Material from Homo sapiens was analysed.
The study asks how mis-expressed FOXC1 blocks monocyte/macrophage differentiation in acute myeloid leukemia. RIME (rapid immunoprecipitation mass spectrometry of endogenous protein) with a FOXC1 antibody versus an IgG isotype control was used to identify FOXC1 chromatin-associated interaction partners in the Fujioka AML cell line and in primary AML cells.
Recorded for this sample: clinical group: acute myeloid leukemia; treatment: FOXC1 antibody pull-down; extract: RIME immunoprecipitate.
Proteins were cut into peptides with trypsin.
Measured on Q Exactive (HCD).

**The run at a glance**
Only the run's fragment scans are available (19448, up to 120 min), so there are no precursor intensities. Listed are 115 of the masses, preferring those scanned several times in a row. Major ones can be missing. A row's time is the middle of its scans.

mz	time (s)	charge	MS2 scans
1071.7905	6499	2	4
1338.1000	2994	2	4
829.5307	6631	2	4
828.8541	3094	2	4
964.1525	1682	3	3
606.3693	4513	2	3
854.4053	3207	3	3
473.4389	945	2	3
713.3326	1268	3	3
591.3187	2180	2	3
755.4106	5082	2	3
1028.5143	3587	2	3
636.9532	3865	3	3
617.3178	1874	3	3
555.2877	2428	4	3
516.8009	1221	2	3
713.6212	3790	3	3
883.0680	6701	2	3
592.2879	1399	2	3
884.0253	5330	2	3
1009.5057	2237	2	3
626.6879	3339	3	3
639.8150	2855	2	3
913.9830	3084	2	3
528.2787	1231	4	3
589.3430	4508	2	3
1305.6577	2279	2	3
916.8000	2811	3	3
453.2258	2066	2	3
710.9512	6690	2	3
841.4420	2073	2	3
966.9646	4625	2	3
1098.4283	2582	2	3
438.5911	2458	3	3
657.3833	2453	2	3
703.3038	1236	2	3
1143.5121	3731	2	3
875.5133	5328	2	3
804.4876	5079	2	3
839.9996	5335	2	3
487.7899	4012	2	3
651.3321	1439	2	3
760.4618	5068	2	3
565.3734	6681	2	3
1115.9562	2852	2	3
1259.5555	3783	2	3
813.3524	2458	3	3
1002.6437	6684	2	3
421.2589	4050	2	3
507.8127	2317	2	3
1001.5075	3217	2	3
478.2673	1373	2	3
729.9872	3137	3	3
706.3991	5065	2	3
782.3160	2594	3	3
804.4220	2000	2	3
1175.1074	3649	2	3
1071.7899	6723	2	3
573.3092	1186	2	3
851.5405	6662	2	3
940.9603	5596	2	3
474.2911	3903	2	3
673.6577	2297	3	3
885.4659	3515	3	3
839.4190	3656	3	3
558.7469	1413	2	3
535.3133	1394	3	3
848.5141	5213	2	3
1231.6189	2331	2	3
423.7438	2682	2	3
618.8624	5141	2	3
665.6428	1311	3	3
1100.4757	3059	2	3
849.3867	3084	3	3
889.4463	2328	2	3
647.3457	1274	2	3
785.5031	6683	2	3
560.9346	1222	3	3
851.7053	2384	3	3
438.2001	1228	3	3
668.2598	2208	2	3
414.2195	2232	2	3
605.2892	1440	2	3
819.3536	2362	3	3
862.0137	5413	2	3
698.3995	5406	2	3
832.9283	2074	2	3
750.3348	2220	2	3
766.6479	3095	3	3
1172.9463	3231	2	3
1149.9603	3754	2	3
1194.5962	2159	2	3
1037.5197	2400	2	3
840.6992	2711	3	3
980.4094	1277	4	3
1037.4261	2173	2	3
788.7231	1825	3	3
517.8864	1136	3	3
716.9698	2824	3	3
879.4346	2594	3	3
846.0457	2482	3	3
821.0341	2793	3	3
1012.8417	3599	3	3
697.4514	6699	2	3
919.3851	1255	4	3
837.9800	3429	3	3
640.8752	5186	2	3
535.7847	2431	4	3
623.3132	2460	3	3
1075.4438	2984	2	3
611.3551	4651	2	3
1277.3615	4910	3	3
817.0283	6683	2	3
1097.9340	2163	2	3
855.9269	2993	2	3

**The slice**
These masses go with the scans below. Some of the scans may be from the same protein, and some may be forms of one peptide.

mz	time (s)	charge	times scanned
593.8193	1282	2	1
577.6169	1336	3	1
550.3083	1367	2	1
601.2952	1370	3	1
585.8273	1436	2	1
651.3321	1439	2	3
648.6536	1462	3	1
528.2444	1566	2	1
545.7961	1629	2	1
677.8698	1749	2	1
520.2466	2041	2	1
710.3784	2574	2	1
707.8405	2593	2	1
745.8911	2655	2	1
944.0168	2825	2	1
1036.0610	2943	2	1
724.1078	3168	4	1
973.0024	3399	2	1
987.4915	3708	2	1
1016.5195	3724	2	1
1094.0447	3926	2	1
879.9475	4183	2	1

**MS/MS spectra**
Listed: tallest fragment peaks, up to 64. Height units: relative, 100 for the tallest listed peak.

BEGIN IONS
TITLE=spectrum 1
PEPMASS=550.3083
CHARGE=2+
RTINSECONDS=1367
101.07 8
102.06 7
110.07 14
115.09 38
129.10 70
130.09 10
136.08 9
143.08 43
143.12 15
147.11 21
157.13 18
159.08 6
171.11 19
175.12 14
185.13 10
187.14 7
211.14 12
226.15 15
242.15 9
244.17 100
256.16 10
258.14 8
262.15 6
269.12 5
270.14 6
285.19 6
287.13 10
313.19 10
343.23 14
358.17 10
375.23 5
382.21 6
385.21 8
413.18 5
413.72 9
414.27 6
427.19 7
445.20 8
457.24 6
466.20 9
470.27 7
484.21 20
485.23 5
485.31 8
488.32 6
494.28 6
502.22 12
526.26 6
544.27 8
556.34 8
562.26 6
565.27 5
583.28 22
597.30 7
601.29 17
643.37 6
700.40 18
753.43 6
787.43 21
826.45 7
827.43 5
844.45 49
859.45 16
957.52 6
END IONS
Proposed sequence: AALGSGSAAAVPK
How sure: confident
Protein: Forkhead box protein C1 (FOXC1, Q12948)
Identified fragments: [(115.09, "a2"), (129.10, "y1-H2O"), (130.09, "y1-NH3"), (143.08, "b2"), (143.12, "internal-LG-CO"), (147.11, "y1"), (157.13, "internal-AL-CO"), (159.08, "internal-SA"), (171.11, "internal-LG"), (185.13, "internal-AL"), (226.15, "y2-H2O"), (242.15, "internal-ALG"), (244.17, "y2"), (256.16, "b3"), (258.14, "internal-LGS"), (285.19, "a4"), (287.13, "internal-GSAA"), (313.19, "b4"), (343.23, "y3"), (382.21, "b5-H2O"), (385.21, "y9-H2O^2"), (413.72, "y10-H2O^2"), (414.27, "y4"), (457.24, "b6"), (470.27, "y11-H2O^2"), (485.31, "y5"), (526.26, "b7-H2O"), (544.27, "b7"), (556.34, "y6"), (597.30, "b8-H2O"), (643.37, "y7"), (700.40, "y8"), (787.43, "y9"), (826.45, "y10-H2O"), (827.43, "y10-NH3"), (844.45, "y10")]

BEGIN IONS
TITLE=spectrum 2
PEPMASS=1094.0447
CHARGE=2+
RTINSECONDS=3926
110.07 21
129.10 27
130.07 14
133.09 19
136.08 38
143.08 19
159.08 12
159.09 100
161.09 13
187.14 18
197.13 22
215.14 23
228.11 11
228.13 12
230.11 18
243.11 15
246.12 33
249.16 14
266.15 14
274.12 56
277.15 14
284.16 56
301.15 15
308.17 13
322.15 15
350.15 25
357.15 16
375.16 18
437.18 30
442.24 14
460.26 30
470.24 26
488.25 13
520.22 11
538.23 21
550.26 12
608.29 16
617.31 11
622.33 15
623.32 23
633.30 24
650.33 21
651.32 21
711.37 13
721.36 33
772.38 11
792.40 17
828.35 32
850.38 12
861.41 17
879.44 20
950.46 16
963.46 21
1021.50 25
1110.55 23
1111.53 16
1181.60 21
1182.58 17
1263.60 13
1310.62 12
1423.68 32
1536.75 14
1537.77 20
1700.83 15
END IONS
Proposed sequence: LTSWYLNQAGGDLGHLASAAAA
How sure: fairly confident
Protein: Forkhead box protein C1 (FOXC1, Q12948)
Identified fragments: [(110.07, "immonium H"), (136.08, "immonium Y"), (143.08, "y2-H2O"), (159.09, "immonium W"), (161.09, "y2"), (187.14, "a2"), (197.13, "b2-H2O"), (215.14, "b2"), (230.11, "internal-ASA"), (284.16, "b3-H2O"), (301.15, "internal-ASAA"), (308.17, "internal-LGH"), (357.15, "internal-TSW-H2O"), (375.16, "internal-TSW"), (437.18, "internal-SWY"), (460.26, "a4"), (470.24, "b4-H2O"), (488.25, "b4"), (538.23, "internal-TSWY"), (550.26, "internal-SWYL"), (623.32, "a5"), (633.30, "b5-H2O"), (651.32, "b5"), (711.37, "y8"), (861.41, "b7-NH3"), (1110.55, "y13"), (1181.60, "y14"), (1423.68, "y16"), (1536.75, "y17")]

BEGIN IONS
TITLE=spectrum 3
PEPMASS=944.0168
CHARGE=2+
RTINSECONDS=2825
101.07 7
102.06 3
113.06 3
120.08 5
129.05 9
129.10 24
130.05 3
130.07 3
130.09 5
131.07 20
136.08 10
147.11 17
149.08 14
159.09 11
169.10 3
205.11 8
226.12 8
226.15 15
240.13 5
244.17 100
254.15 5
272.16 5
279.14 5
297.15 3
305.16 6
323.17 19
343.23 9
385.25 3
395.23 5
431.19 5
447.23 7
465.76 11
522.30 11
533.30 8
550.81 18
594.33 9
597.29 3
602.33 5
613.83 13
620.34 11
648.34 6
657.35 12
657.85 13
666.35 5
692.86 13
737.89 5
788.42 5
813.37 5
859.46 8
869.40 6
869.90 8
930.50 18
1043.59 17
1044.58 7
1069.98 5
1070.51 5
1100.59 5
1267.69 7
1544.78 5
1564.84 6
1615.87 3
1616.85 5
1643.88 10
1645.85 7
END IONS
Against scan 1, the neutral mass is about 787.42 Da heavier. The peaks in common include scan 1's y1, y2 and y3. Moved by the same mass: that scan's b2 to 930.50 (b10 here), b3 to 1043.59 (b11 here), b4 to 1100.59 (b12 here).
Proposed sequence: PPQPLSPAAALGSGSAAAVPK
How sure: confident
Protein: Forkhead box protein C1 (FOXC1, Q12948)
Identified fragments: [(101.07, "immonium Q"), (129.10, "y1-H2O"), (130.09, "y1-NH3"), (147.11, "y1"), (169.10, "internal-PA"), (226.12, "internal-PQ"), (226.15, "y2-H2O"), (240.13, "internal-PAA"), (244.17, "y2"), (305.16, "b3-H2O"), (323.17, "b3"), (343.23, "y3"), (395.23, "internal-PLSP"), (533.30, "b5"), (602.33, "b6-H2O"), (620.34, "b6"), (788.42, "b8"), (859.46, "b9"), (930.50, "b10"), (1043.59, "b11"), (1100.59, "b12"), (1267.69, "y15"), (1544.78, "b18"), (1564.84, "y18"), (1615.87, "a19"), (1643.88, "b19")]

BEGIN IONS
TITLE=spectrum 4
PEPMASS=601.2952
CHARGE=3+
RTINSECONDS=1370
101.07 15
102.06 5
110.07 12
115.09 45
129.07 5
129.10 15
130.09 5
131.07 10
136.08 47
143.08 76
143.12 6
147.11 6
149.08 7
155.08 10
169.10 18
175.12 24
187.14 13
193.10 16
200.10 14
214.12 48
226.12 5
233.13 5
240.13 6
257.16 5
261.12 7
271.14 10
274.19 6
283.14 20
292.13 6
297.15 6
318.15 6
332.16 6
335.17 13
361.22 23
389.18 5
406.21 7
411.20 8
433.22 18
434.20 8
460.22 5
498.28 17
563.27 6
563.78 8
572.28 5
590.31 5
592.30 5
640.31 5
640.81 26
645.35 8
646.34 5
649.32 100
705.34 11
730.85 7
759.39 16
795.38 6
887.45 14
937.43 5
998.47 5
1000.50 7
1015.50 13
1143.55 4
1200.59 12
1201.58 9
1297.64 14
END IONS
Proposed sequence: AAAAGYPGQQQNFHSVR
How sure: confident
Protein: Forkhead box protein C1 (FOXC1, Q12948)
Identified fragments: [(101.07, "immonium Q"), (110.07, "immonium H"), (115.09, "a2"), (129.07, "internal-AG"), (136.08, "immonium Y"), (143.08, "b2"), (155.08, "internal-PG"), (175.12, "y1"), (200.10, "internal-AAG"), (214.12, "b3"), (233.13, "internal-YP-CO"), (257.16, "y2-NH3"), (261.12, "internal-YP"), (271.14, "internal-AAAG"), (274.19, "y2"), (283.14, "internal-PGQ"), (292.13, "internal-AGY"), (318.15, "internal-GYP"), (361.22, "y3"), (389.18, "internal-AGYP"), (411.20, "internal-PGQQ"), (498.28, "y4"), (563.27, "y9-H2O^2"), (563.78, "y9-NH3^2"), (572.28, "y9^2"), (640.31, "y11-H2O^2"), (640.81, "y11-NH3^2"), (645.35, "y5"), (649.32, "y11^2"), (730.85, "y12^2"), (759.39, "y6"), (887.45, "y7"), (998.47, "y8-NH3"), (1015.50, "y8"), (1143.55, "y9"), (1200.59, "y10"), (1297.64, "y11")]

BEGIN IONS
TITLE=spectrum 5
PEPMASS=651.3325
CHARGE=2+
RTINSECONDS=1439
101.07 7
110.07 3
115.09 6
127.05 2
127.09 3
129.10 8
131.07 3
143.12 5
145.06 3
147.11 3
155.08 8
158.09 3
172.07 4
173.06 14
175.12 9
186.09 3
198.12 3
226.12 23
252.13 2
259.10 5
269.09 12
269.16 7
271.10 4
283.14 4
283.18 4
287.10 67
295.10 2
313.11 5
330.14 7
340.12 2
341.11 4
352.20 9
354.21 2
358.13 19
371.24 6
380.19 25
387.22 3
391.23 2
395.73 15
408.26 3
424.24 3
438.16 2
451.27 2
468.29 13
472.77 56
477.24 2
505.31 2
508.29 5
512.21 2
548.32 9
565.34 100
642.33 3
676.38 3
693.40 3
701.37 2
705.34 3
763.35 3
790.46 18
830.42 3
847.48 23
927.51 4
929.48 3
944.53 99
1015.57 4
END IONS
Proposed sequence: DGNAPGPQPPPVR
How sure: confident
Protein: Forkhead box protein C1 (FOXC1, Q12948)
Identified fragments: [(101.07, "immonium Q"), (127.09, "internal-PG-CO"), (145.06, "a2"), (155.08, "internal-PG"), (158.09, "y1-NH3"), (172.07, "internal-GN"), (173.06, "b2"), (175.12, "y1"), (186.09, "internal-NA"), (198.12, "internal-PQ-CO"), (226.12, "internal-PQ"), (252.13, "internal-PGP"), (259.10, "a3"), (269.09, "b3-H2O"), (283.14, "internal-NAP"), (287.10, "b3"), (330.14, "a4"), (340.12, "b4-H2O"), (341.11, "b4-NH3"), (354.21, "y3-NH3"), (358.13, "b4"), (371.24, "y3"), (380.19, "internal-PGPQ"), (387.22, "y7-NH3^2"), (391.23, "internal-PPPV"), (395.73, "y7^2"), (424.24, "y8^2"), (438.16, "b5-NH3"), (451.27, "y4-NH3"), (468.29, "y4"), (472.77, "y9^2"), (477.24, "internal-PGPQP"), (508.29, "y10^2"), (512.21, "b6"), (548.32, "y5-NH3"), (565.34, "y5"), (642.33, "prec-H2O^2"), (676.38, "y6-NH3"), (693.40, "y6"), (790.46, "y7"), (847.48, "y8"), (927.51, "y9-NH3"), (944.53, "y9"), (1015.57, "y10")]

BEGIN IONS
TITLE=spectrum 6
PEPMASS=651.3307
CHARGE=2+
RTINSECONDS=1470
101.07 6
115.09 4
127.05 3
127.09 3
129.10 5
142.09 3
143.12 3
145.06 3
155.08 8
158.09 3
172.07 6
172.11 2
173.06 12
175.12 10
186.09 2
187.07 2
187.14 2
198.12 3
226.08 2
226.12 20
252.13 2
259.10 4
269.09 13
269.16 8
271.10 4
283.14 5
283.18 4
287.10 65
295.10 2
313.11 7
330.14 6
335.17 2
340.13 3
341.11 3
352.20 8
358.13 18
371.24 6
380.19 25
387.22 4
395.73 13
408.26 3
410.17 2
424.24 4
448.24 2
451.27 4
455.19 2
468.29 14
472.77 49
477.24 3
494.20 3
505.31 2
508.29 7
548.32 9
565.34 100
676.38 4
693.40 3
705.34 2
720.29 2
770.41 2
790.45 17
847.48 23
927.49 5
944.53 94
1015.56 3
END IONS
The same precursor as scan 5. Recurring here: that scan's y7, y7^2, y8, y8^2, y9, y9^2, y10 and y10^2.
Proposed sequence: DGNAPGPQPPPVR
How sure: confident
Protein: Forkhead box protein C1 (FOXC1, Q12948)
Identified fragments: [(101.07, "immonium Q"), (127.09, "internal-PG-CO"), (145.06, "a2"), (155.08, "internal-PG"), (158.09, "y1-NH3"), (172.07, "internal-GN"), (173.06, "b2"), (175.12, "y1"), (186.09, "internal-NA"), (198.12, "internal-PQ-CO"), (226.12, "internal-PQ"), (252.13, "internal-PGP"), (259.10, "a3"), (269.09, "b3-H2O"), (283.14, "internal-NAP"), (287.10, "b3"), (330.14, "a4"), (340.13, "b4-H2O"), (341.11, "b4-NH3"), (358.13, "b4"), (371.24, "y3"), (380.19, "internal-PGPQ"), (387.22, "y7-NH3^2"), (395.73, "y7^2"), (424.24, "y8^2"), (451.27, "y4-NH3"), (455.19, "b5"), (468.29, "y4"), (472.77, "y9^2"), (477.24, "internal-PGPQP"), (494.20, "b6-H2O"), (508.29, "y10^2"), (548.32, "y5-NH3"), (565.34, "y5"), (676.38, "y6-NH3"), (693.40, "y6"), (720.29, "b8-NH3"), (790.45, "y7"), (847.48, "y8"), (927.49, "y9-NH3"), (944.53, "y9"), (1015.56, "y10")]

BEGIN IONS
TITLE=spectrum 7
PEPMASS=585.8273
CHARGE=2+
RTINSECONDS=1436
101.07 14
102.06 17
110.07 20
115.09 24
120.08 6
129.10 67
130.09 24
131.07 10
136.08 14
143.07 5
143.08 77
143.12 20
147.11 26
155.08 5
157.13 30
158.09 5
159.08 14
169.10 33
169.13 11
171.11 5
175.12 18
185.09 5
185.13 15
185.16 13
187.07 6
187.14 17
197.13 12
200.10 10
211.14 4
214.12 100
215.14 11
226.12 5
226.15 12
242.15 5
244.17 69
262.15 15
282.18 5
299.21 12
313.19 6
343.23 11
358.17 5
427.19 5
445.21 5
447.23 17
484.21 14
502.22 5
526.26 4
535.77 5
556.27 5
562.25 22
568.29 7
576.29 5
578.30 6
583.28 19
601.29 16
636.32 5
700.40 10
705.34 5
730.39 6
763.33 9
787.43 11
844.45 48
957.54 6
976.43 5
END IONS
Against scan 1, the neutral mass is about 71.04 Da heavier. Shared peaks include scan 1's b2, y1, y2, y3, y8, y9 and y10.
Proposed sequence: AAALGSGSAAAVPK
How sure: confident
Protein: Forkhead box protein C1 (FOXC1, Q12948)
Identified fragments: [(115.09, "a2"), (129.10, "y1-H2O"), (130.09, "y1-NH3"), (143.08, "b2"), (143.12, "internal-LG-CO"), (147.11, "y1"), (157.13, "internal-AL-CO"), (159.08, "internal-SA"), (169.13, "internal-VP-CO"), (171.11, "internal-LG"), (185.13, "internal-AL"), (197.13, "internal-VP"), (214.12, "b3"), (226.15, "y2-H2O"), (242.15, "internal-ALG"), (244.17, "y2"), (313.19, "y7-H2O^2"), (343.23, "y3"), (700.40, "y8"), (787.43, "y9"), (844.45, "y10"), (957.54, "y11")]

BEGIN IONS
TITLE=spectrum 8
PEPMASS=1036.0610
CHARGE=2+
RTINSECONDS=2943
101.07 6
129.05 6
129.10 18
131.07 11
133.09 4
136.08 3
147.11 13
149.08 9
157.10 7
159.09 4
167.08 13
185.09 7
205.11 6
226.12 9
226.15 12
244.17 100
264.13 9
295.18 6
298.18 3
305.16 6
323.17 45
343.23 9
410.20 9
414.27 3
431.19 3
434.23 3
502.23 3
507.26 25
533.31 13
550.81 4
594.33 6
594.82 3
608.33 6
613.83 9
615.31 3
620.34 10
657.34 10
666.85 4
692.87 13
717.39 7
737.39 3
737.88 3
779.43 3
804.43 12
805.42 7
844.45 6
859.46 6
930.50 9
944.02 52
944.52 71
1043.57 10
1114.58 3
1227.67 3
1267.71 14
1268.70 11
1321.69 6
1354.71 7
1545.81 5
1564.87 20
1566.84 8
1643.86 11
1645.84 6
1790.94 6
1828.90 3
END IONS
Relative to scan 3, the neutral mass is about 184.09 Da heavier. Shared peaks include scan 3's y1, y2, y3, y15 and y18. Shifted by that mass: scan 3's b3 to 507.26 (b5 here), b5 to 717.39 (b7 here), b6 to 804.43 (b8 here), b10 to 1114.58 (b12 here), b11 to 1227.67 (b13 here).
Proposed sequence: PSPPQPLSPAAALGSGSAAAVPK
How sure: fairly confident
Protein: Forkhead box protein C1 (FOXC1, Q12948)
Identified fragments: [(101.07, "immonium Q"), (129.10, "y1-H2O"), (147.11, "y1"), (157.10, "a2"), (167.08, "b2-H2O"), (185.09, "b2"), (226.12, "internal-PQ"), (226.15, "y2-H2O"), (244.17, "y2"), (264.13, "b3-H2O"), (298.18, "internal-PLS"), (323.17, "internal-PPQ"), (343.23, "y3"), (410.20, "internal-SPPQ"), (414.27, "y4"), (507.26, "b5"), (533.31, "internal-PPQPL"), (620.34, "internal-PPQPLS"), (717.39, "b7"), (804.43, "b8"), (844.45, "y10"), (944.02, "y21^2"), (944.52, "y21^2 iso1"), (1114.58, "b12"), (1227.67, "b13"), (1267.71, "y15"), (1354.71, "y16"), (1564.87, "y18")]

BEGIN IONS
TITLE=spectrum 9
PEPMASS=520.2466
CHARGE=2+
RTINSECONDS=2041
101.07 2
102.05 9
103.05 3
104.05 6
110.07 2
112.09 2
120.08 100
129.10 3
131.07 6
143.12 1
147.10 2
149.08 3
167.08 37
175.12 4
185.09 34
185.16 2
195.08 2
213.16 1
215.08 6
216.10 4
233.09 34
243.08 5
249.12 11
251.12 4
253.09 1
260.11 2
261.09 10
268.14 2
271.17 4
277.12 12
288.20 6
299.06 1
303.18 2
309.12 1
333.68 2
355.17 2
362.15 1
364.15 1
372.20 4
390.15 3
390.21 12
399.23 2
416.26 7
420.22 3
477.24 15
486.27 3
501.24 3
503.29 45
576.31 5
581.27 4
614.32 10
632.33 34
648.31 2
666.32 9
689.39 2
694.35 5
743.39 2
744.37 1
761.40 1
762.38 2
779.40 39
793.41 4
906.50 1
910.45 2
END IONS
Proposed sequence: EMFESQRI
How sure: confident
Protein: Forkhead box protein C1 (FOXC1, Q12948)
Identified fragments: [(101.07, "immonium Q"), (102.05, "a1"), (104.05, "immonium M"), (112.09, "immonium R-NH3"), (120.08, "immonium F"), (216.10, "internal-SQ"), (233.09, "a2"), (243.08, "b2-H2O"), (249.12, "internal-FE-CO"), (261.09, "b2"), (271.17, "y2-NH3"), (277.12, "internal-FE"), (288.20, "y2"), (364.15, "internal-FES"), (372.20, "internal-SQR"), (390.15, "b3-H2O"), (399.23, "y3-NH3"), (416.26, "y3"), (486.27, "y4-NH3"), (501.24, "internal-ESQR"), (503.29, "y4"), (614.32, "y5-H2O"), (632.33, "y5"), (761.40, "y6-H2O"), (762.38, "y6-NH3"), (779.40, "y6"), (910.45, "y7")]

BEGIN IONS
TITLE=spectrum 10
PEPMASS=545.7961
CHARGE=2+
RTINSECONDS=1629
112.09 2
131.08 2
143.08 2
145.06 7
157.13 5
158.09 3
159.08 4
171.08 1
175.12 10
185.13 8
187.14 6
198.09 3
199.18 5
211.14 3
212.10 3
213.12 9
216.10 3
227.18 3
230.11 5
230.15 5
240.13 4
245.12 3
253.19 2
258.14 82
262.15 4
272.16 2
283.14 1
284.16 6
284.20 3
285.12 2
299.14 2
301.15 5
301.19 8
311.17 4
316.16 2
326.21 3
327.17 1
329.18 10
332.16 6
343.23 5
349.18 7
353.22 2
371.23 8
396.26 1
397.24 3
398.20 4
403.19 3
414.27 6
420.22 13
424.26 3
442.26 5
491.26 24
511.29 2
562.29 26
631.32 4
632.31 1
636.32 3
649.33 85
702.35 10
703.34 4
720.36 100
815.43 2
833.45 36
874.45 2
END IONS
Proposed sequence: SGLLASAAASSR
How sure: confident
Protein: Forkhead box protein C1 (FOXC1, Q12948)
Identified fragments: [(112.09, "immonium R-NH3"), (131.08, "internal-AS-CO"), (143.08, "internal-AA"), (145.06, "b2"), (157.13, "internal-LA-CO"), (158.09, "y1-NH3"), (159.08, "internal-AS"), (175.12, "y1"), (185.13, "internal-LA"), (199.18, "internal-LL-CO"), (212.10, "internal-ASA-H2O"), (227.18, "internal-LL"), (230.11, "internal-ASA"), (230.15, "a3"), (240.13, "b3-H2O"), (245.12, "y2-NH3"), (258.14, "b3"), (262.15, "y2"), (272.16, "internal-LAS"), (284.20, "internal-GLL"), (301.15, "internal-ASAA"), (316.16, "y7-H2O^2"), (332.16, "y3-NH3"), (343.23, "a4"), (349.18, "y3"), (353.22, "b4-H2O"), (371.23, "b4"), (403.19, "y4-NH3"), (414.27, "a5"), (420.22, "y4"), (424.26, "b5-H2O"), (442.26, "b5"), (491.26, "y5"), (511.29, "b6-H2O"), (562.29, "y6"), (631.32, "y7-H2O"), (649.33, "y7"), (702.35, "y8-H2O"), (720.36, "y8"), (815.43, "y9-H2O"), (833.45, "y9")]

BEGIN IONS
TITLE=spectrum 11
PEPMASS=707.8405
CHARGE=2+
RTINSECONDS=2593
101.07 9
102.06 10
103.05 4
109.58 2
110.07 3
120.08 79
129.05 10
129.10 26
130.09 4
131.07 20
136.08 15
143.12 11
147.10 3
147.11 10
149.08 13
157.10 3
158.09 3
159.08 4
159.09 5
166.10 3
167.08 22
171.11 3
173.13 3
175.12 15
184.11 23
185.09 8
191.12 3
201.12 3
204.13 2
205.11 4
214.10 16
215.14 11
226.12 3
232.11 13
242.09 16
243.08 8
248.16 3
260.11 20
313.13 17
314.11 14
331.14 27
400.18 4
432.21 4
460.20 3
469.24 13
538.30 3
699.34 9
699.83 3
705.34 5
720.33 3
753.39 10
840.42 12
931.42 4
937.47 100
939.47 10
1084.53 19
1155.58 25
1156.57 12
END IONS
Proposed sequence: QMAFPSSQSLYR
How sure: confident
Protein: Forkhead box protein C1 (FOXC1, Q12948)
Identified fragments: [(101.07, "a1"), (120.08, "immonium F"), (136.08, "immonium Y"), (157.10, "internal-PS-CO"), (158.09, "y1-NH3"), (167.08, "internal-PS-H2O"), (173.13, "internal-SL-CO"), (175.12, "y1"), (185.09, "internal-PS"), (201.12, "internal-SL"), (232.11, "a2"), (242.09, "b2-H2O"), (243.08, "b2-NH3"), (260.11, "b2"), (313.13, "b3-H2O"), (314.11, "b3-NH3"), (331.14, "b3"), (400.18, "internal-PSSQ"), (460.20, "b4-H2O"), (469.24, "y8^2"), (538.30, "y4"), (753.39, "y6"), (840.42, "y7"), (937.47, "y8"), (1084.53, "y9"), (1155.58, "y10")]

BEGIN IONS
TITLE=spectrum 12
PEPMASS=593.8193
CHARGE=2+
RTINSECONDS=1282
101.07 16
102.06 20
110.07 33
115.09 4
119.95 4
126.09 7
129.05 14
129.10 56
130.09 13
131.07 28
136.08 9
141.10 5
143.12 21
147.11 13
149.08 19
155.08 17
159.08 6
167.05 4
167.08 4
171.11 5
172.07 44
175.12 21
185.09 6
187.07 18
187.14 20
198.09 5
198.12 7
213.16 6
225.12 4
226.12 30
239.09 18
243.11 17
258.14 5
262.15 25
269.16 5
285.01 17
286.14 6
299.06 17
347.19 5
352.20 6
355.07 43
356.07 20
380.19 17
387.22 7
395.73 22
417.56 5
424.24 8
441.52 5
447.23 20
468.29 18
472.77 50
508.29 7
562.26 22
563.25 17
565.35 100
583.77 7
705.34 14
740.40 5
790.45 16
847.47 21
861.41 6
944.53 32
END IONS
Against scan 6, the neutral mass is about 115.02 Da lighter. The peaks in common include scan 6's y5, y7, y7^2, y8, y8^2, y9, y9^2 and y10^2. Shifted by that mass: scan 6's b3 to 172.07 (b2 here), b4 to 243.11 (b3 here).
Proposed sequence: GNAPGPQPPPVR
How sure: confident
Protein: Forkhead box protein C1 (FOXC1, Q12948)
Identified fragments: [(101.07, "immonium Q"), (172.07, "b2"), (175.12, "y1"), (226.12, "internal-APG"), (243.11, "b3"), (380.19, "internal-PGPQ"), (387.22, "y7-NH3^2"), (395.73, "y7^2"), (424.24, "y8^2"), (468.29, "y4"), (472.77, "y9^2"), (508.29, "y10^2"), (565.35, "y5"), (790.45, "y7"), (847.47, "y8"), (944.53, "y9")]

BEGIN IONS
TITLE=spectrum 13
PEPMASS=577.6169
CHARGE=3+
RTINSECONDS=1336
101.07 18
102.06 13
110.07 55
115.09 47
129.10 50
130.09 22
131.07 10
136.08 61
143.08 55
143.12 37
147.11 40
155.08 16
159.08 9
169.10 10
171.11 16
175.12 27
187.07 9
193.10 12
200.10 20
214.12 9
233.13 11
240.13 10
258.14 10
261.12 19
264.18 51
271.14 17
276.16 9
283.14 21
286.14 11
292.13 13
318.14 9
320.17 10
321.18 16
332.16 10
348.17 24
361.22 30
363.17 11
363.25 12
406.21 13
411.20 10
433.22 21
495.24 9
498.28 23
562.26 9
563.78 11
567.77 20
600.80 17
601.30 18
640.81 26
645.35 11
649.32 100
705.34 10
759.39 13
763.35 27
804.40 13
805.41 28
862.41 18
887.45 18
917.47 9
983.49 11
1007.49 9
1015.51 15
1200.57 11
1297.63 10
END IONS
Relative to scan 4, the neutral mass is about 71.03 Da lighter. The peaks in common include scan 4's y1, y3, y4, y6, y7, y8, y11 and y11^2.
Proposed sequence: AAAGYPGQQQNFHSVR
How sure: confident
Protein: Forkhead box protein C1 (FOXC1, Q12948)
Identified fragments: [(101.07, "immonium Q"), (110.07, "immonium H"), (115.09, "a2"), (136.08, "immonium Y"), (143.08, "b2"), (155.08, "internal-PG"), (175.12, "y1"), (200.10, "internal-AAG"), (214.12, "b3"), (233.13, "internal-YP-CO"), (261.12, "internal-YP"), (271.14, "b4"), (283.14, "internal-PGQ"), (292.13, "internal-AGY"), (318.14, "internal-GYP"), (361.22, "y3"), (363.17, "internal-AAGY"), (411.20, "internal-PGQQ"), (498.28, "y4"), (600.80, "y10^2"), (601.30, "y10^2 iso1"), (640.81, "y11-NH3^2"), (649.32, "y11^2"), (759.39, "y6"), (887.45, "y7"), (1015.51, "y8"), (1297.63, "y11")]

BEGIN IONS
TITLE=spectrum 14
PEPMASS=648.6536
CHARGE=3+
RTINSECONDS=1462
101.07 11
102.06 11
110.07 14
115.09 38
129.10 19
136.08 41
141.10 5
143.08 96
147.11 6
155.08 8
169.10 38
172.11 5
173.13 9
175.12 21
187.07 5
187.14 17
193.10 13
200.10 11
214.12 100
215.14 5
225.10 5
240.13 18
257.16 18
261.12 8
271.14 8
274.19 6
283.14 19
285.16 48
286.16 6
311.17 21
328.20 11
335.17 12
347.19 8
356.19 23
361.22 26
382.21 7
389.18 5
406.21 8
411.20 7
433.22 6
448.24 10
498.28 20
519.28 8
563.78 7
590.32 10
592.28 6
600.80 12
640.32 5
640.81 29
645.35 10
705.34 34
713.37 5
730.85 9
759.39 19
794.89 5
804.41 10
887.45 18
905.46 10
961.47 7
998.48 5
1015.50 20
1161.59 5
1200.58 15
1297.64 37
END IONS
Relative to scan 4, this peptide measures about 142.08 Da heavier. The peaks in common include that scan's y4, y5, y6, y7, y8, y10, y11 and y12^2.
Proposed sequence: AAAAAAGYPGQQQNFHSVR
How sure: confident
Protein: Forkhead box protein C1 (FOXC1, Q12948)
Identified fragments: [(101.07, "immonium Q"), (110.07, "immonium H"), (115.09, "a2"), (136.08, "immonium Y"), (143.08, "b2"), (155.08, "internal-PG"), (172.11, "y3-H2O^2"), (175.12, "y1"), (200.10, "internal-AAG"), (214.12, "b3"), (225.10, "internal-HS"), (257.16, "y2-NH3"), (261.12, "internal-YP"), (271.14, "internal-AAAG"), (274.19, "y2"), (283.14, "internal-PGQ"), (285.16, "b4"), (328.20, "a5"), (356.19, "b5"), (361.22, "y3"), (411.20, "internal-PGQQ"), (498.28, "y4"), (563.78, "y9-NH3^2"), (592.28, "y10-NH3^2"), (600.80, "y10^2"), (640.32, "y11-H2O^2"), (640.81, "y11-NH3^2"), (645.35, "y5"), (730.85, "y12^2"), (759.39, "y6"), (794.89, "y14^2"), (887.45, "y7"), (998.48, "y8-NH3"), (1015.50, "y8"), (1200.58, "y10"), (1297.64, "y11")]

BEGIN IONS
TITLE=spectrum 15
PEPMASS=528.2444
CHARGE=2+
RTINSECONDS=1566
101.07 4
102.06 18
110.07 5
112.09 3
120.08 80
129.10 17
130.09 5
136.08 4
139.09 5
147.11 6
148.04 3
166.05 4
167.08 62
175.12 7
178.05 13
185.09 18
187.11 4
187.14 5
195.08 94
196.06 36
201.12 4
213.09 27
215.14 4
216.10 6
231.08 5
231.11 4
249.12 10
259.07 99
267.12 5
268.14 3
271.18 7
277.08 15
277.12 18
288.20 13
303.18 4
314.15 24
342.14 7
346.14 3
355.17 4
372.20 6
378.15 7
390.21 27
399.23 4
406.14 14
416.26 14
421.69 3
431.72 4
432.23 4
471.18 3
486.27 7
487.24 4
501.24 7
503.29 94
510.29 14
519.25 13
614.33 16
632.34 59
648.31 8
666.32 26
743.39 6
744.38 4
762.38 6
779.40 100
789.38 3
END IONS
Against scan 9, this peptide measures about 16.00 Da heavier. The peaks in common include that scan's y2, y3, y4, y5 and y6. Shifted by that mass: scan 9's b2 to 277.08.
Proposed sequence: EM(ox)FESQRI
How sure: confident
Protein: Forkhead box protein C1 (FOXC1, Q12948)
Identified fragments: [(101.07, "immonium Q"), (102.06, "a1"), (112.09, "immonium R-NH3"), (120.08, "immonium F"), (213.09, "b2-CH4SO"), (216.10, "internal-SQ"), (249.12, "internal-FE-CO"), (259.07, "b2-H2O"), (271.18, "y2-NH3"), (277.08, "b2"), (277.12, "internal-FE"), (288.20, "y2"), (372.20, "internal-SQR"), (390.21, "y6^2"), (399.23, "y3-NH3"), (406.14, "b3-H2O"), (416.26, "y3"), (486.27, "y4-NH3"), (501.24, "internal-ESQR"), (503.29, "y4"), (614.33, "y5-H2O"), (632.34, "y5"), (762.38, "y6-NH3"), (779.40, "y6")]

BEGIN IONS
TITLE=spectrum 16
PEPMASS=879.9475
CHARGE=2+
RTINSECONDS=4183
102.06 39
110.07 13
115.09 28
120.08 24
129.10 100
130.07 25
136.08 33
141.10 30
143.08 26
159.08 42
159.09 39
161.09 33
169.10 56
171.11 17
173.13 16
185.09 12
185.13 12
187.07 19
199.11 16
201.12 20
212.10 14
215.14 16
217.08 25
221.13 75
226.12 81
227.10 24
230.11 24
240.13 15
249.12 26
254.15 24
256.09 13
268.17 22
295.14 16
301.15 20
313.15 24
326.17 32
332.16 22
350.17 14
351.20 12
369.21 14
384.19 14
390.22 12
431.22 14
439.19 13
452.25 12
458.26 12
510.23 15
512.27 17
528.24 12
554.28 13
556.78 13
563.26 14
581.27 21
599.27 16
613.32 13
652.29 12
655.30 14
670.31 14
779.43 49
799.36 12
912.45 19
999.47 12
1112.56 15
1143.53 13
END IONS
Proposed sequence: GSPQSAAAELSSGLLASAAA
How sure: fairly confident
Protein: Forkhead box protein C1 (FOXC1, Q12948)
Identified fragments: [(102.06, "immonium E"), (143.08, "y2-H2O"), (161.09, "y2"), (301.15, "y4-H2O"), (439.19, "b5-H2O"), (510.23, "b6-H2O"), (528.24, "b6"), (581.27, "b7-H2O"), (599.27, "b7"), (652.29, "b8-H2O"), (670.31, "b8"), (799.36, "b9"), (912.45, "b10"), (999.47, "b11"), (1143.53, "b13")]

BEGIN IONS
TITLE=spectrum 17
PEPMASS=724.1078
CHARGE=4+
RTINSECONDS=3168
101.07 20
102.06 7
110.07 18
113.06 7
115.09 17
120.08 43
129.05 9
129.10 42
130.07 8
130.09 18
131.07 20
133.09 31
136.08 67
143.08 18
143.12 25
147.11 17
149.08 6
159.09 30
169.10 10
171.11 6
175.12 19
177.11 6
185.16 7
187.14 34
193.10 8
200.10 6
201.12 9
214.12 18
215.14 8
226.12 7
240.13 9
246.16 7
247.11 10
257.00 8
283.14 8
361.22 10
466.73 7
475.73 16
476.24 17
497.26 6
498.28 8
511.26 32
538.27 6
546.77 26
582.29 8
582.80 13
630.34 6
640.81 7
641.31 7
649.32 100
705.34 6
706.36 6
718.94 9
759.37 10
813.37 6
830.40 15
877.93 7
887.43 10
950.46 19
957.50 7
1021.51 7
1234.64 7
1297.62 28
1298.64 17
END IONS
Relative to scan 14, this peptide measures about 949.46 Da heavier. Recurring here: scan 14's y1, y3, y4, y7 and y11. Moved by the same mass: scan 14's b4 to 1234.64 (b15 here).
Proposed sequence: GGDLGHLASAAAAAAAAGYPGQQQNFHSVR
How sure: fairly confident
Protein: Forkhead box protein C1 (FOXC1, Q12948)
Identified fragments: [(101.07, "immonium Q"), (110.07, "immonium H"), (115.09, "internal-AA-CO"), (120.08, "immonium F"), (136.08, "immonium Y"), (143.08, "internal-AA"), (143.12, "internal-LG-CO"), (171.11, "internal-LG"), (175.12, "y1"), (200.10, "internal-AAG"), (214.12, "internal-AAA"), (283.14, "internal-PGQ"), (361.22, "y3"), (466.73, "b11-H2O^2"), (475.73, "b11^2"), (476.24, "b11^2 iso1"), (498.28, "y4"), (511.26, "b12^2"), (546.77, "b13^2"), (582.29, "b14^2"), (640.81, "y11-NH3^2"), (641.31, "y11-NH3^2 iso1"), (649.32, "y11^2"), (759.37, "y13^2"), (830.40, "y15^2"), (887.43, "y7"), (950.46, "b11"), (1021.51, "b12"), (1234.64, "b15"), (1297.62, "y11")]

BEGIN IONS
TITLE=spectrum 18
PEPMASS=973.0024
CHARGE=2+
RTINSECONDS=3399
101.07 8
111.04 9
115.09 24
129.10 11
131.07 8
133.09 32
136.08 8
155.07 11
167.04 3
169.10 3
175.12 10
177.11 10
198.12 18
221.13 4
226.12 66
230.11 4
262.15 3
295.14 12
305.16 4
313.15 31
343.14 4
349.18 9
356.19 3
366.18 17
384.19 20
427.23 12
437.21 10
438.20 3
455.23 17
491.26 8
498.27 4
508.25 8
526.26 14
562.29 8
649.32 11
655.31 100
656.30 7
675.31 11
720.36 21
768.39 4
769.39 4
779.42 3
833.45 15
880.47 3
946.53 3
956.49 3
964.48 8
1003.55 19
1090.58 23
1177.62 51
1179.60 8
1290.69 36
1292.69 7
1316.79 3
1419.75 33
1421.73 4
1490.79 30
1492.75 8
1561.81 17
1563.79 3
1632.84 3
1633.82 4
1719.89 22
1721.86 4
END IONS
Against scan 10, the neutral mass is about 854.41 Da heavier. The peaks in common include that scan's y1, y2, y3, y5, y6, y7, y8 and y9.
Proposed sequence: PQSAAAELSSGLLASAAASSR
How sure: confident
Protein: Forkhead box protein C1 (FOXC1, Q12948)
Identified fragments: [(101.07, "immonium Q"), (175.12, "y1"), (198.12, "a2"), (226.12, "b2"), (230.11, "internal-SAA"), (262.15, "y2"), (295.14, "b3-H2O"), (313.15, "b3"), (349.18, "y3"), (356.19, "a4"), (366.18, "b4-H2O"), (384.19, "b4"), (427.23, "a5"), (437.21, "b5-H2O"), (438.20, "b5-NH3"), (455.23, "b5"), (491.26, "y5"), (498.27, "a6"), (508.25, "b6-H2O"), (526.26, "b6"), (562.29, "y6"), (649.32, "y7"), (655.31, "b7"), (720.36, "y8"), (768.39, "b8"), (833.45, "y9"), (946.53, "y10"), (964.48, "prec-NH3^2"), (1003.55, "y11"), (1090.58, "y12"), (1177.62, "y13"), (1290.69, "y14"), (1419.75, "y15"), (1490.79, "y16"), (1561.81, "y17"), (1632.84, "y18"), (1719.89, "y19")]

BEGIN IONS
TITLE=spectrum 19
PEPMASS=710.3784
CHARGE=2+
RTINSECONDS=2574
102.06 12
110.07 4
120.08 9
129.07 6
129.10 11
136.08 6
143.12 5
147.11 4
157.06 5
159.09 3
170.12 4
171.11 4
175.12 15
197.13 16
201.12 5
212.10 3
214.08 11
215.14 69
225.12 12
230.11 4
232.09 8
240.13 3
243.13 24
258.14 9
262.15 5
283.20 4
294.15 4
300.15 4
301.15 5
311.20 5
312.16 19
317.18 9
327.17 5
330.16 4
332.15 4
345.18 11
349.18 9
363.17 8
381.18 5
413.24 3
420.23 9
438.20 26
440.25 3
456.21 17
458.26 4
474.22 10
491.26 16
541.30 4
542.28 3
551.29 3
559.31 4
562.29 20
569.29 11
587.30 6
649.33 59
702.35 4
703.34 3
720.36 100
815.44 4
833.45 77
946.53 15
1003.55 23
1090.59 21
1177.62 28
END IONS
Against scan 10, the neutral mass is about 329.16 Da heavier. The peaks in common include scan 10's y1, y2, y3, y5, y6, y7, y8 and y9. Shifted by that mass: scan 10's b2 to 474.22 (b5 here), b3 to 587.30 (b6 here).
Proposed sequence: ELSSGLLASAAASSR
How sure: confident
Protein: Forkhead box protein C1 (FOXC1, Q12948)
Identified fragments: [(102.06, "a1"), (143.12, "internal-GL-CO"), (171.11, "internal-GL"), (175.12, "y1"), (201.12, "internal-LS"), (212.10, "internal-ASA-H2O"), (214.08, "internal-SSG-H2O"), (215.14, "a2"), (225.12, "b2-H2O"), (230.11, "internal-ASA"), (232.09, "internal-SSG"), (240.13, "internal-SGL-H2O"), (243.13, "b2"), (258.14, "internal-SGL"), (262.15, "y2"), (301.15, "internal-ASAA"), (312.16, "b3-H2O"), (330.16, "b3"), (332.15, "y3-NH3"), (345.18, "internal-LSSG"), (349.18, "y3"), (456.21, "b5-H2O"), (474.22, "b5"), (491.26, "y5"), (559.31, "a6"), (562.29, "y6"), (569.29, "b6-H2O"), (587.30, "b6"), (649.33, "y7"), (702.35, "y8-H2O"), (703.34, "y8-NH3"), (720.36, "y8"), (815.44, "y9-H2O"), (833.45, "y9"), (946.53, "y10"), (1003.55, "y11"), (1090.59, "y12"), (1177.62, "y13")]

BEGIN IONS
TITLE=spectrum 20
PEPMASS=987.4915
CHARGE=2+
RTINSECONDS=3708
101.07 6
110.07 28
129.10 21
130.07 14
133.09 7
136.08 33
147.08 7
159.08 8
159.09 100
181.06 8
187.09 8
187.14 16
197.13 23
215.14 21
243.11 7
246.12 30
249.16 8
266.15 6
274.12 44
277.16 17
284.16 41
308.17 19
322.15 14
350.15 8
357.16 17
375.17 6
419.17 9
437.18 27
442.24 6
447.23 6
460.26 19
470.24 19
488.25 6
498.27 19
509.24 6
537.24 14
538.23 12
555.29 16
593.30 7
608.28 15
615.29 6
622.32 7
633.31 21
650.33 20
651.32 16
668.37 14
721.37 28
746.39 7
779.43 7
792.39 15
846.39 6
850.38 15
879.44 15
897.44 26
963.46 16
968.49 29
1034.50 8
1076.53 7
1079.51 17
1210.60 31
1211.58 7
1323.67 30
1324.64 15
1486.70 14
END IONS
Against scan 2, the neutral mass is about 213.11 Da lighter. Recurring here: that scan's b2, b4 and b5. Shifted by that mass: scan 2's y8 to 498.27 (y5 here), y13 to 897.44 (y10 here), y14 to 968.49 (y11 here), y16 to 1210.60 (y13 here), y17 to 1323.67 (y14 here).
Proposed sequence: LTSWYLNQAGGDLGHLASA
How sure: confident
Protein: Forkhead box protein C1 (FOXC1, Q12948)
Identified fragments: [(101.07, "immonium Q"), (110.07, "immonium H"), (136.08, "immonium Y"), (159.08, "y2-H2O"), (159.09, "immonium W"), (187.14, "a2"), (197.13, "b2-H2O"), (215.14, "b2"), (243.11, "internal-NQ"), (246.12, "internal-SW-CO"), (249.16, "internal-YL-CO"), (274.12, "internal-SW"), (277.16, "internal-YL"), (284.16, "b3-H2O"), (308.17, "internal-LGH"), (322.15, "internal-WY-CO"), (350.15, "internal-WY"), (357.16, "internal-TSW-H2O"), (375.17, "internal-TSW"), (419.17, "internal-SWY-H2O"), (437.18, "internal-SWY"), (460.26, "a4"), (470.24, "b4-H2O"), (488.25, "b4"), (498.27, "y5"), (538.23, "internal-TSWY"), (555.29, "y6"), (633.31, "b5-H2O"), (651.32, "b5"), (668.37, "y7"), (746.39, "b6-H2O"), (879.44, "y10-H2O"), (897.44, "y10"), (968.49, "y11"), (1079.51, "y12-NH3"), (1210.60, "y13"), (1323.67, "y14"), (1486.70, "y15")]

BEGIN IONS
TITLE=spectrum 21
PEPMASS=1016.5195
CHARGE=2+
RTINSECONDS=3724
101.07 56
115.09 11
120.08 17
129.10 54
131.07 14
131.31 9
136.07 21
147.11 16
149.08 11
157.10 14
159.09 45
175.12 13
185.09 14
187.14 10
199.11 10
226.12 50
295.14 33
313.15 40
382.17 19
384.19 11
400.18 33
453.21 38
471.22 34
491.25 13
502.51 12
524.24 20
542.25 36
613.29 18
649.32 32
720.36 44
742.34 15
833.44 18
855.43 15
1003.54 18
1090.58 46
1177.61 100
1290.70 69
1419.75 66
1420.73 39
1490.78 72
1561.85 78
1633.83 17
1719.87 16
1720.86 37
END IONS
Relative to scan 18, this peptide measures about 87.03 Da heavier. The peaks in common include scan 18's y9, y11, y12, y13, y14, y15, y16 and y19. Shifted by that mass: scan 18's b2 to 313.15 (b3 here), b3 to 400.18 (b4 here), b4 to 471.22 (b5 here), b5 to 542.25 (b6 here), b6 to 613.29 (b7 here).
Proposed sequence: SPQSAAAELSSGLLASAAASSR
How sure: confident
Protein: Forkhead box protein C1 (FOXC1, Q12948)
Identified fragments: [(101.07, "immonium Q"), (157.10, "a2"), (175.12, "y1"), (185.09, "b2"), (226.12, "internal-PQ"), (295.14, "b3-H2O"), (313.15, "b3"), (382.17, "b4-H2O"), (384.19, "internal-PQSA"), (400.18, "b4"), (453.21, "b5-H2O"), (471.22, "b5"), (491.25, "y5"), (524.24, "b6-H2O"), (542.25, "b6"), (613.29, "b7"), (649.32, "y7"), (720.36, "y8"), (742.34, "b8"), (833.44, "y9"), (855.43, "b9"), (1003.54, "y11"), (1090.58, "y12"), (1177.61, "y13"), (1290.70, "y14"), (1419.75, "y15"), (1490.78, "y16"), (1719.87, "y19")]

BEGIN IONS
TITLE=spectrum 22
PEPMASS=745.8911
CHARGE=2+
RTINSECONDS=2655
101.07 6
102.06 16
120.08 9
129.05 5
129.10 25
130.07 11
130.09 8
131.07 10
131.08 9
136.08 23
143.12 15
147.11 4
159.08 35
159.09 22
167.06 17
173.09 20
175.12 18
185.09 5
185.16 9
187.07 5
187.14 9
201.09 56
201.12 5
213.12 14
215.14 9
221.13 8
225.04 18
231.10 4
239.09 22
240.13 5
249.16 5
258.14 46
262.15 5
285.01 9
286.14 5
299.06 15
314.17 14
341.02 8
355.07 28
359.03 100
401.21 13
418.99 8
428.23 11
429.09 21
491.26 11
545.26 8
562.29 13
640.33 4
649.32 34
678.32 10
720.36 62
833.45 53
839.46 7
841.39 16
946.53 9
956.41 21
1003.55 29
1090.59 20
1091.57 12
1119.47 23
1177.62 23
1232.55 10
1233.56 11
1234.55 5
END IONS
Compared with scan 19, this peptide measures about 71.03 Da heavier. Recurring here: scan 19's y6, y7, y8, y9, y10, y11, y12 and y13. Moved by the same mass: that scan's b5 to 545.26 (b6 here).
Proposed sequence: AELSSGLLASAAASSR
How sure: confident
Protein: Forkhead box protein C1 (FOXC1, Q12948)
Identified fragments: [(102.06, "immonium E"), (173.09, "a2"), (175.12, "y1"), (201.09, "b2"), (240.13, "internal-SGL-H2O"), (258.14, "internal-SGL"), (262.15, "y2"), (314.17, "b3"), (491.26, "y5"), (545.26, "b6"), (562.29, "y6"), (640.33, "b7-H2O"), (649.32, "y7"), (720.36, "y8"), (833.45, "y9"), (946.53, "y10"), (1003.55, "y11"), (1090.59, "y12"), (1177.62, "y13")]

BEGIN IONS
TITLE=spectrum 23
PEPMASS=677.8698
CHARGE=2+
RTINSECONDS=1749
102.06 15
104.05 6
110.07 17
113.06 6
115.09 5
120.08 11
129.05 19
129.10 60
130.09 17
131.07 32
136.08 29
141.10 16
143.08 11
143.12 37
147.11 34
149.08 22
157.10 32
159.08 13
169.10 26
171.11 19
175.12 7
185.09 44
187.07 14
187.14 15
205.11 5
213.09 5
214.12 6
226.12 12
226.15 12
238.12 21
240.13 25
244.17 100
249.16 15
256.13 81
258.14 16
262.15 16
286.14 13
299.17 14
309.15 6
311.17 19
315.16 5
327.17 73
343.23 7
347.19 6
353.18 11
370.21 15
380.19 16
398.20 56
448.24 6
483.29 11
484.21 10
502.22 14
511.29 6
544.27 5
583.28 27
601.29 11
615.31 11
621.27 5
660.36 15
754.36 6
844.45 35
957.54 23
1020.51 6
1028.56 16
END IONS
Against scan 7, the neutral mass is about 184.09 Da heavier. Shared peaks include that scan's y1, y2, y3, y10 and y11. Moved by the same mass: that scan's b2 to 327.17 (b4 here), b3 to 398.20 (b5 here).
Proposed sequence: SPAAALGSGSAAAVPK
How sure: confident
Protein: Forkhead box protein C1 (FOXC1, Q12948)
Identified fragments: [(115.09, "internal-AA-CO"), (129.10, "y1-H2O"), (130.09, "y1-NH3"), (141.10, "internal-PA-CO"), (143.08, "internal-AA"), (143.12, "internal-LG-CO"), (147.11, "y1"), (157.10, "a2"), (159.08, "internal-SA"), (169.10, "internal-PA"), (171.11, "internal-LG"), (185.09, "b2"), (214.12, "internal-AAA"), (226.15, "y2-H2O"), (238.12, "b3-H2O"), (240.13, "internal-PAA"), (244.17, "y2"), (256.13, "b3"), (258.14, "internal-LGS"), (299.17, "a4"), (309.15, "b4-H2O"), (311.17, "internal-PAAA"), (315.16, "internal-LGSG"), (327.17, "b4"), (343.23, "y3"), (370.21, "a5"), (380.19, "b5-H2O"), (398.20, "b5"), (483.29, "a6"), (511.29, "b6"), (844.45, "y10"), (957.54, "y11"), (1028.56, "y12")]

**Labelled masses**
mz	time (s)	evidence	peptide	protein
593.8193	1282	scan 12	GNAPGPQPPPVR	FOXC1
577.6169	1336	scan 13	AAAGYPGQQQNFHSVR	FOXC1
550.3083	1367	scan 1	AALGSGSAAAVPK	FOXC1
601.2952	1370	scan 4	AAAAGYPGQQQNFHSVR	FOXC1
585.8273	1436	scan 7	AAALGSGSAAAVPK	FOXC1
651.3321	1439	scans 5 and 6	DGNAPGPQPPPVR	FOXC1
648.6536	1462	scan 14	AAAAAAGYPGQQQNFHSVR	FOXC1
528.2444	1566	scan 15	EM(ox)FESQRI	FOXC1
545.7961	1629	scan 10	SGLLASAAASSR	FOXC1
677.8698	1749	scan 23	SPAAALGSGSAAAVPK	FOXC1
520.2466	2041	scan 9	EMFESQRI	FOXC1
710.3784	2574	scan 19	ELSSGLLASAAASSR	FOXC1
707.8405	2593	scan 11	QMAFPSSQSLYR	FOXC1
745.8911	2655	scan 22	AELSSGLLASAAASSR	FOXC1
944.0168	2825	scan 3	PPQPLSPAAALGSGSAAAVPK	FOXC1
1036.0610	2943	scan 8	PSPPQPLSPAAALGSGSAAAVPK	FOXC1
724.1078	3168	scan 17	GGDLGHLASAAAAAAAAGYPGQQQNFHSVR	FOXC1
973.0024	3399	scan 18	PQSAAAELSSGLLASAAASSR	FOXC1
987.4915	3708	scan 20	LTSWYLNQAGGDLGHLASA	FOXC1
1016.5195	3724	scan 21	SPQSAAAELSSGLLASAAASSR	FOXC1
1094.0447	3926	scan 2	LTSWYLNQAGGDLGHLASAAAA	FOXC1
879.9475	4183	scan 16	GSPQSAAAELSSGLLASAAA	FOXC1

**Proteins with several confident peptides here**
- Scans 1, 2, 3, 4, 5, 6, 7, 8, 9, 10, 11, 12, 13, 14, 15, 16, 17, 18, 19, 20, 21, 22 and 23: 21 peptides of Forkhead box protein C1 (FOXC1, Q12948). These scans cover residues 210-222, 234-256, 319-341, 470-516 and 530-541 of its 553 residues.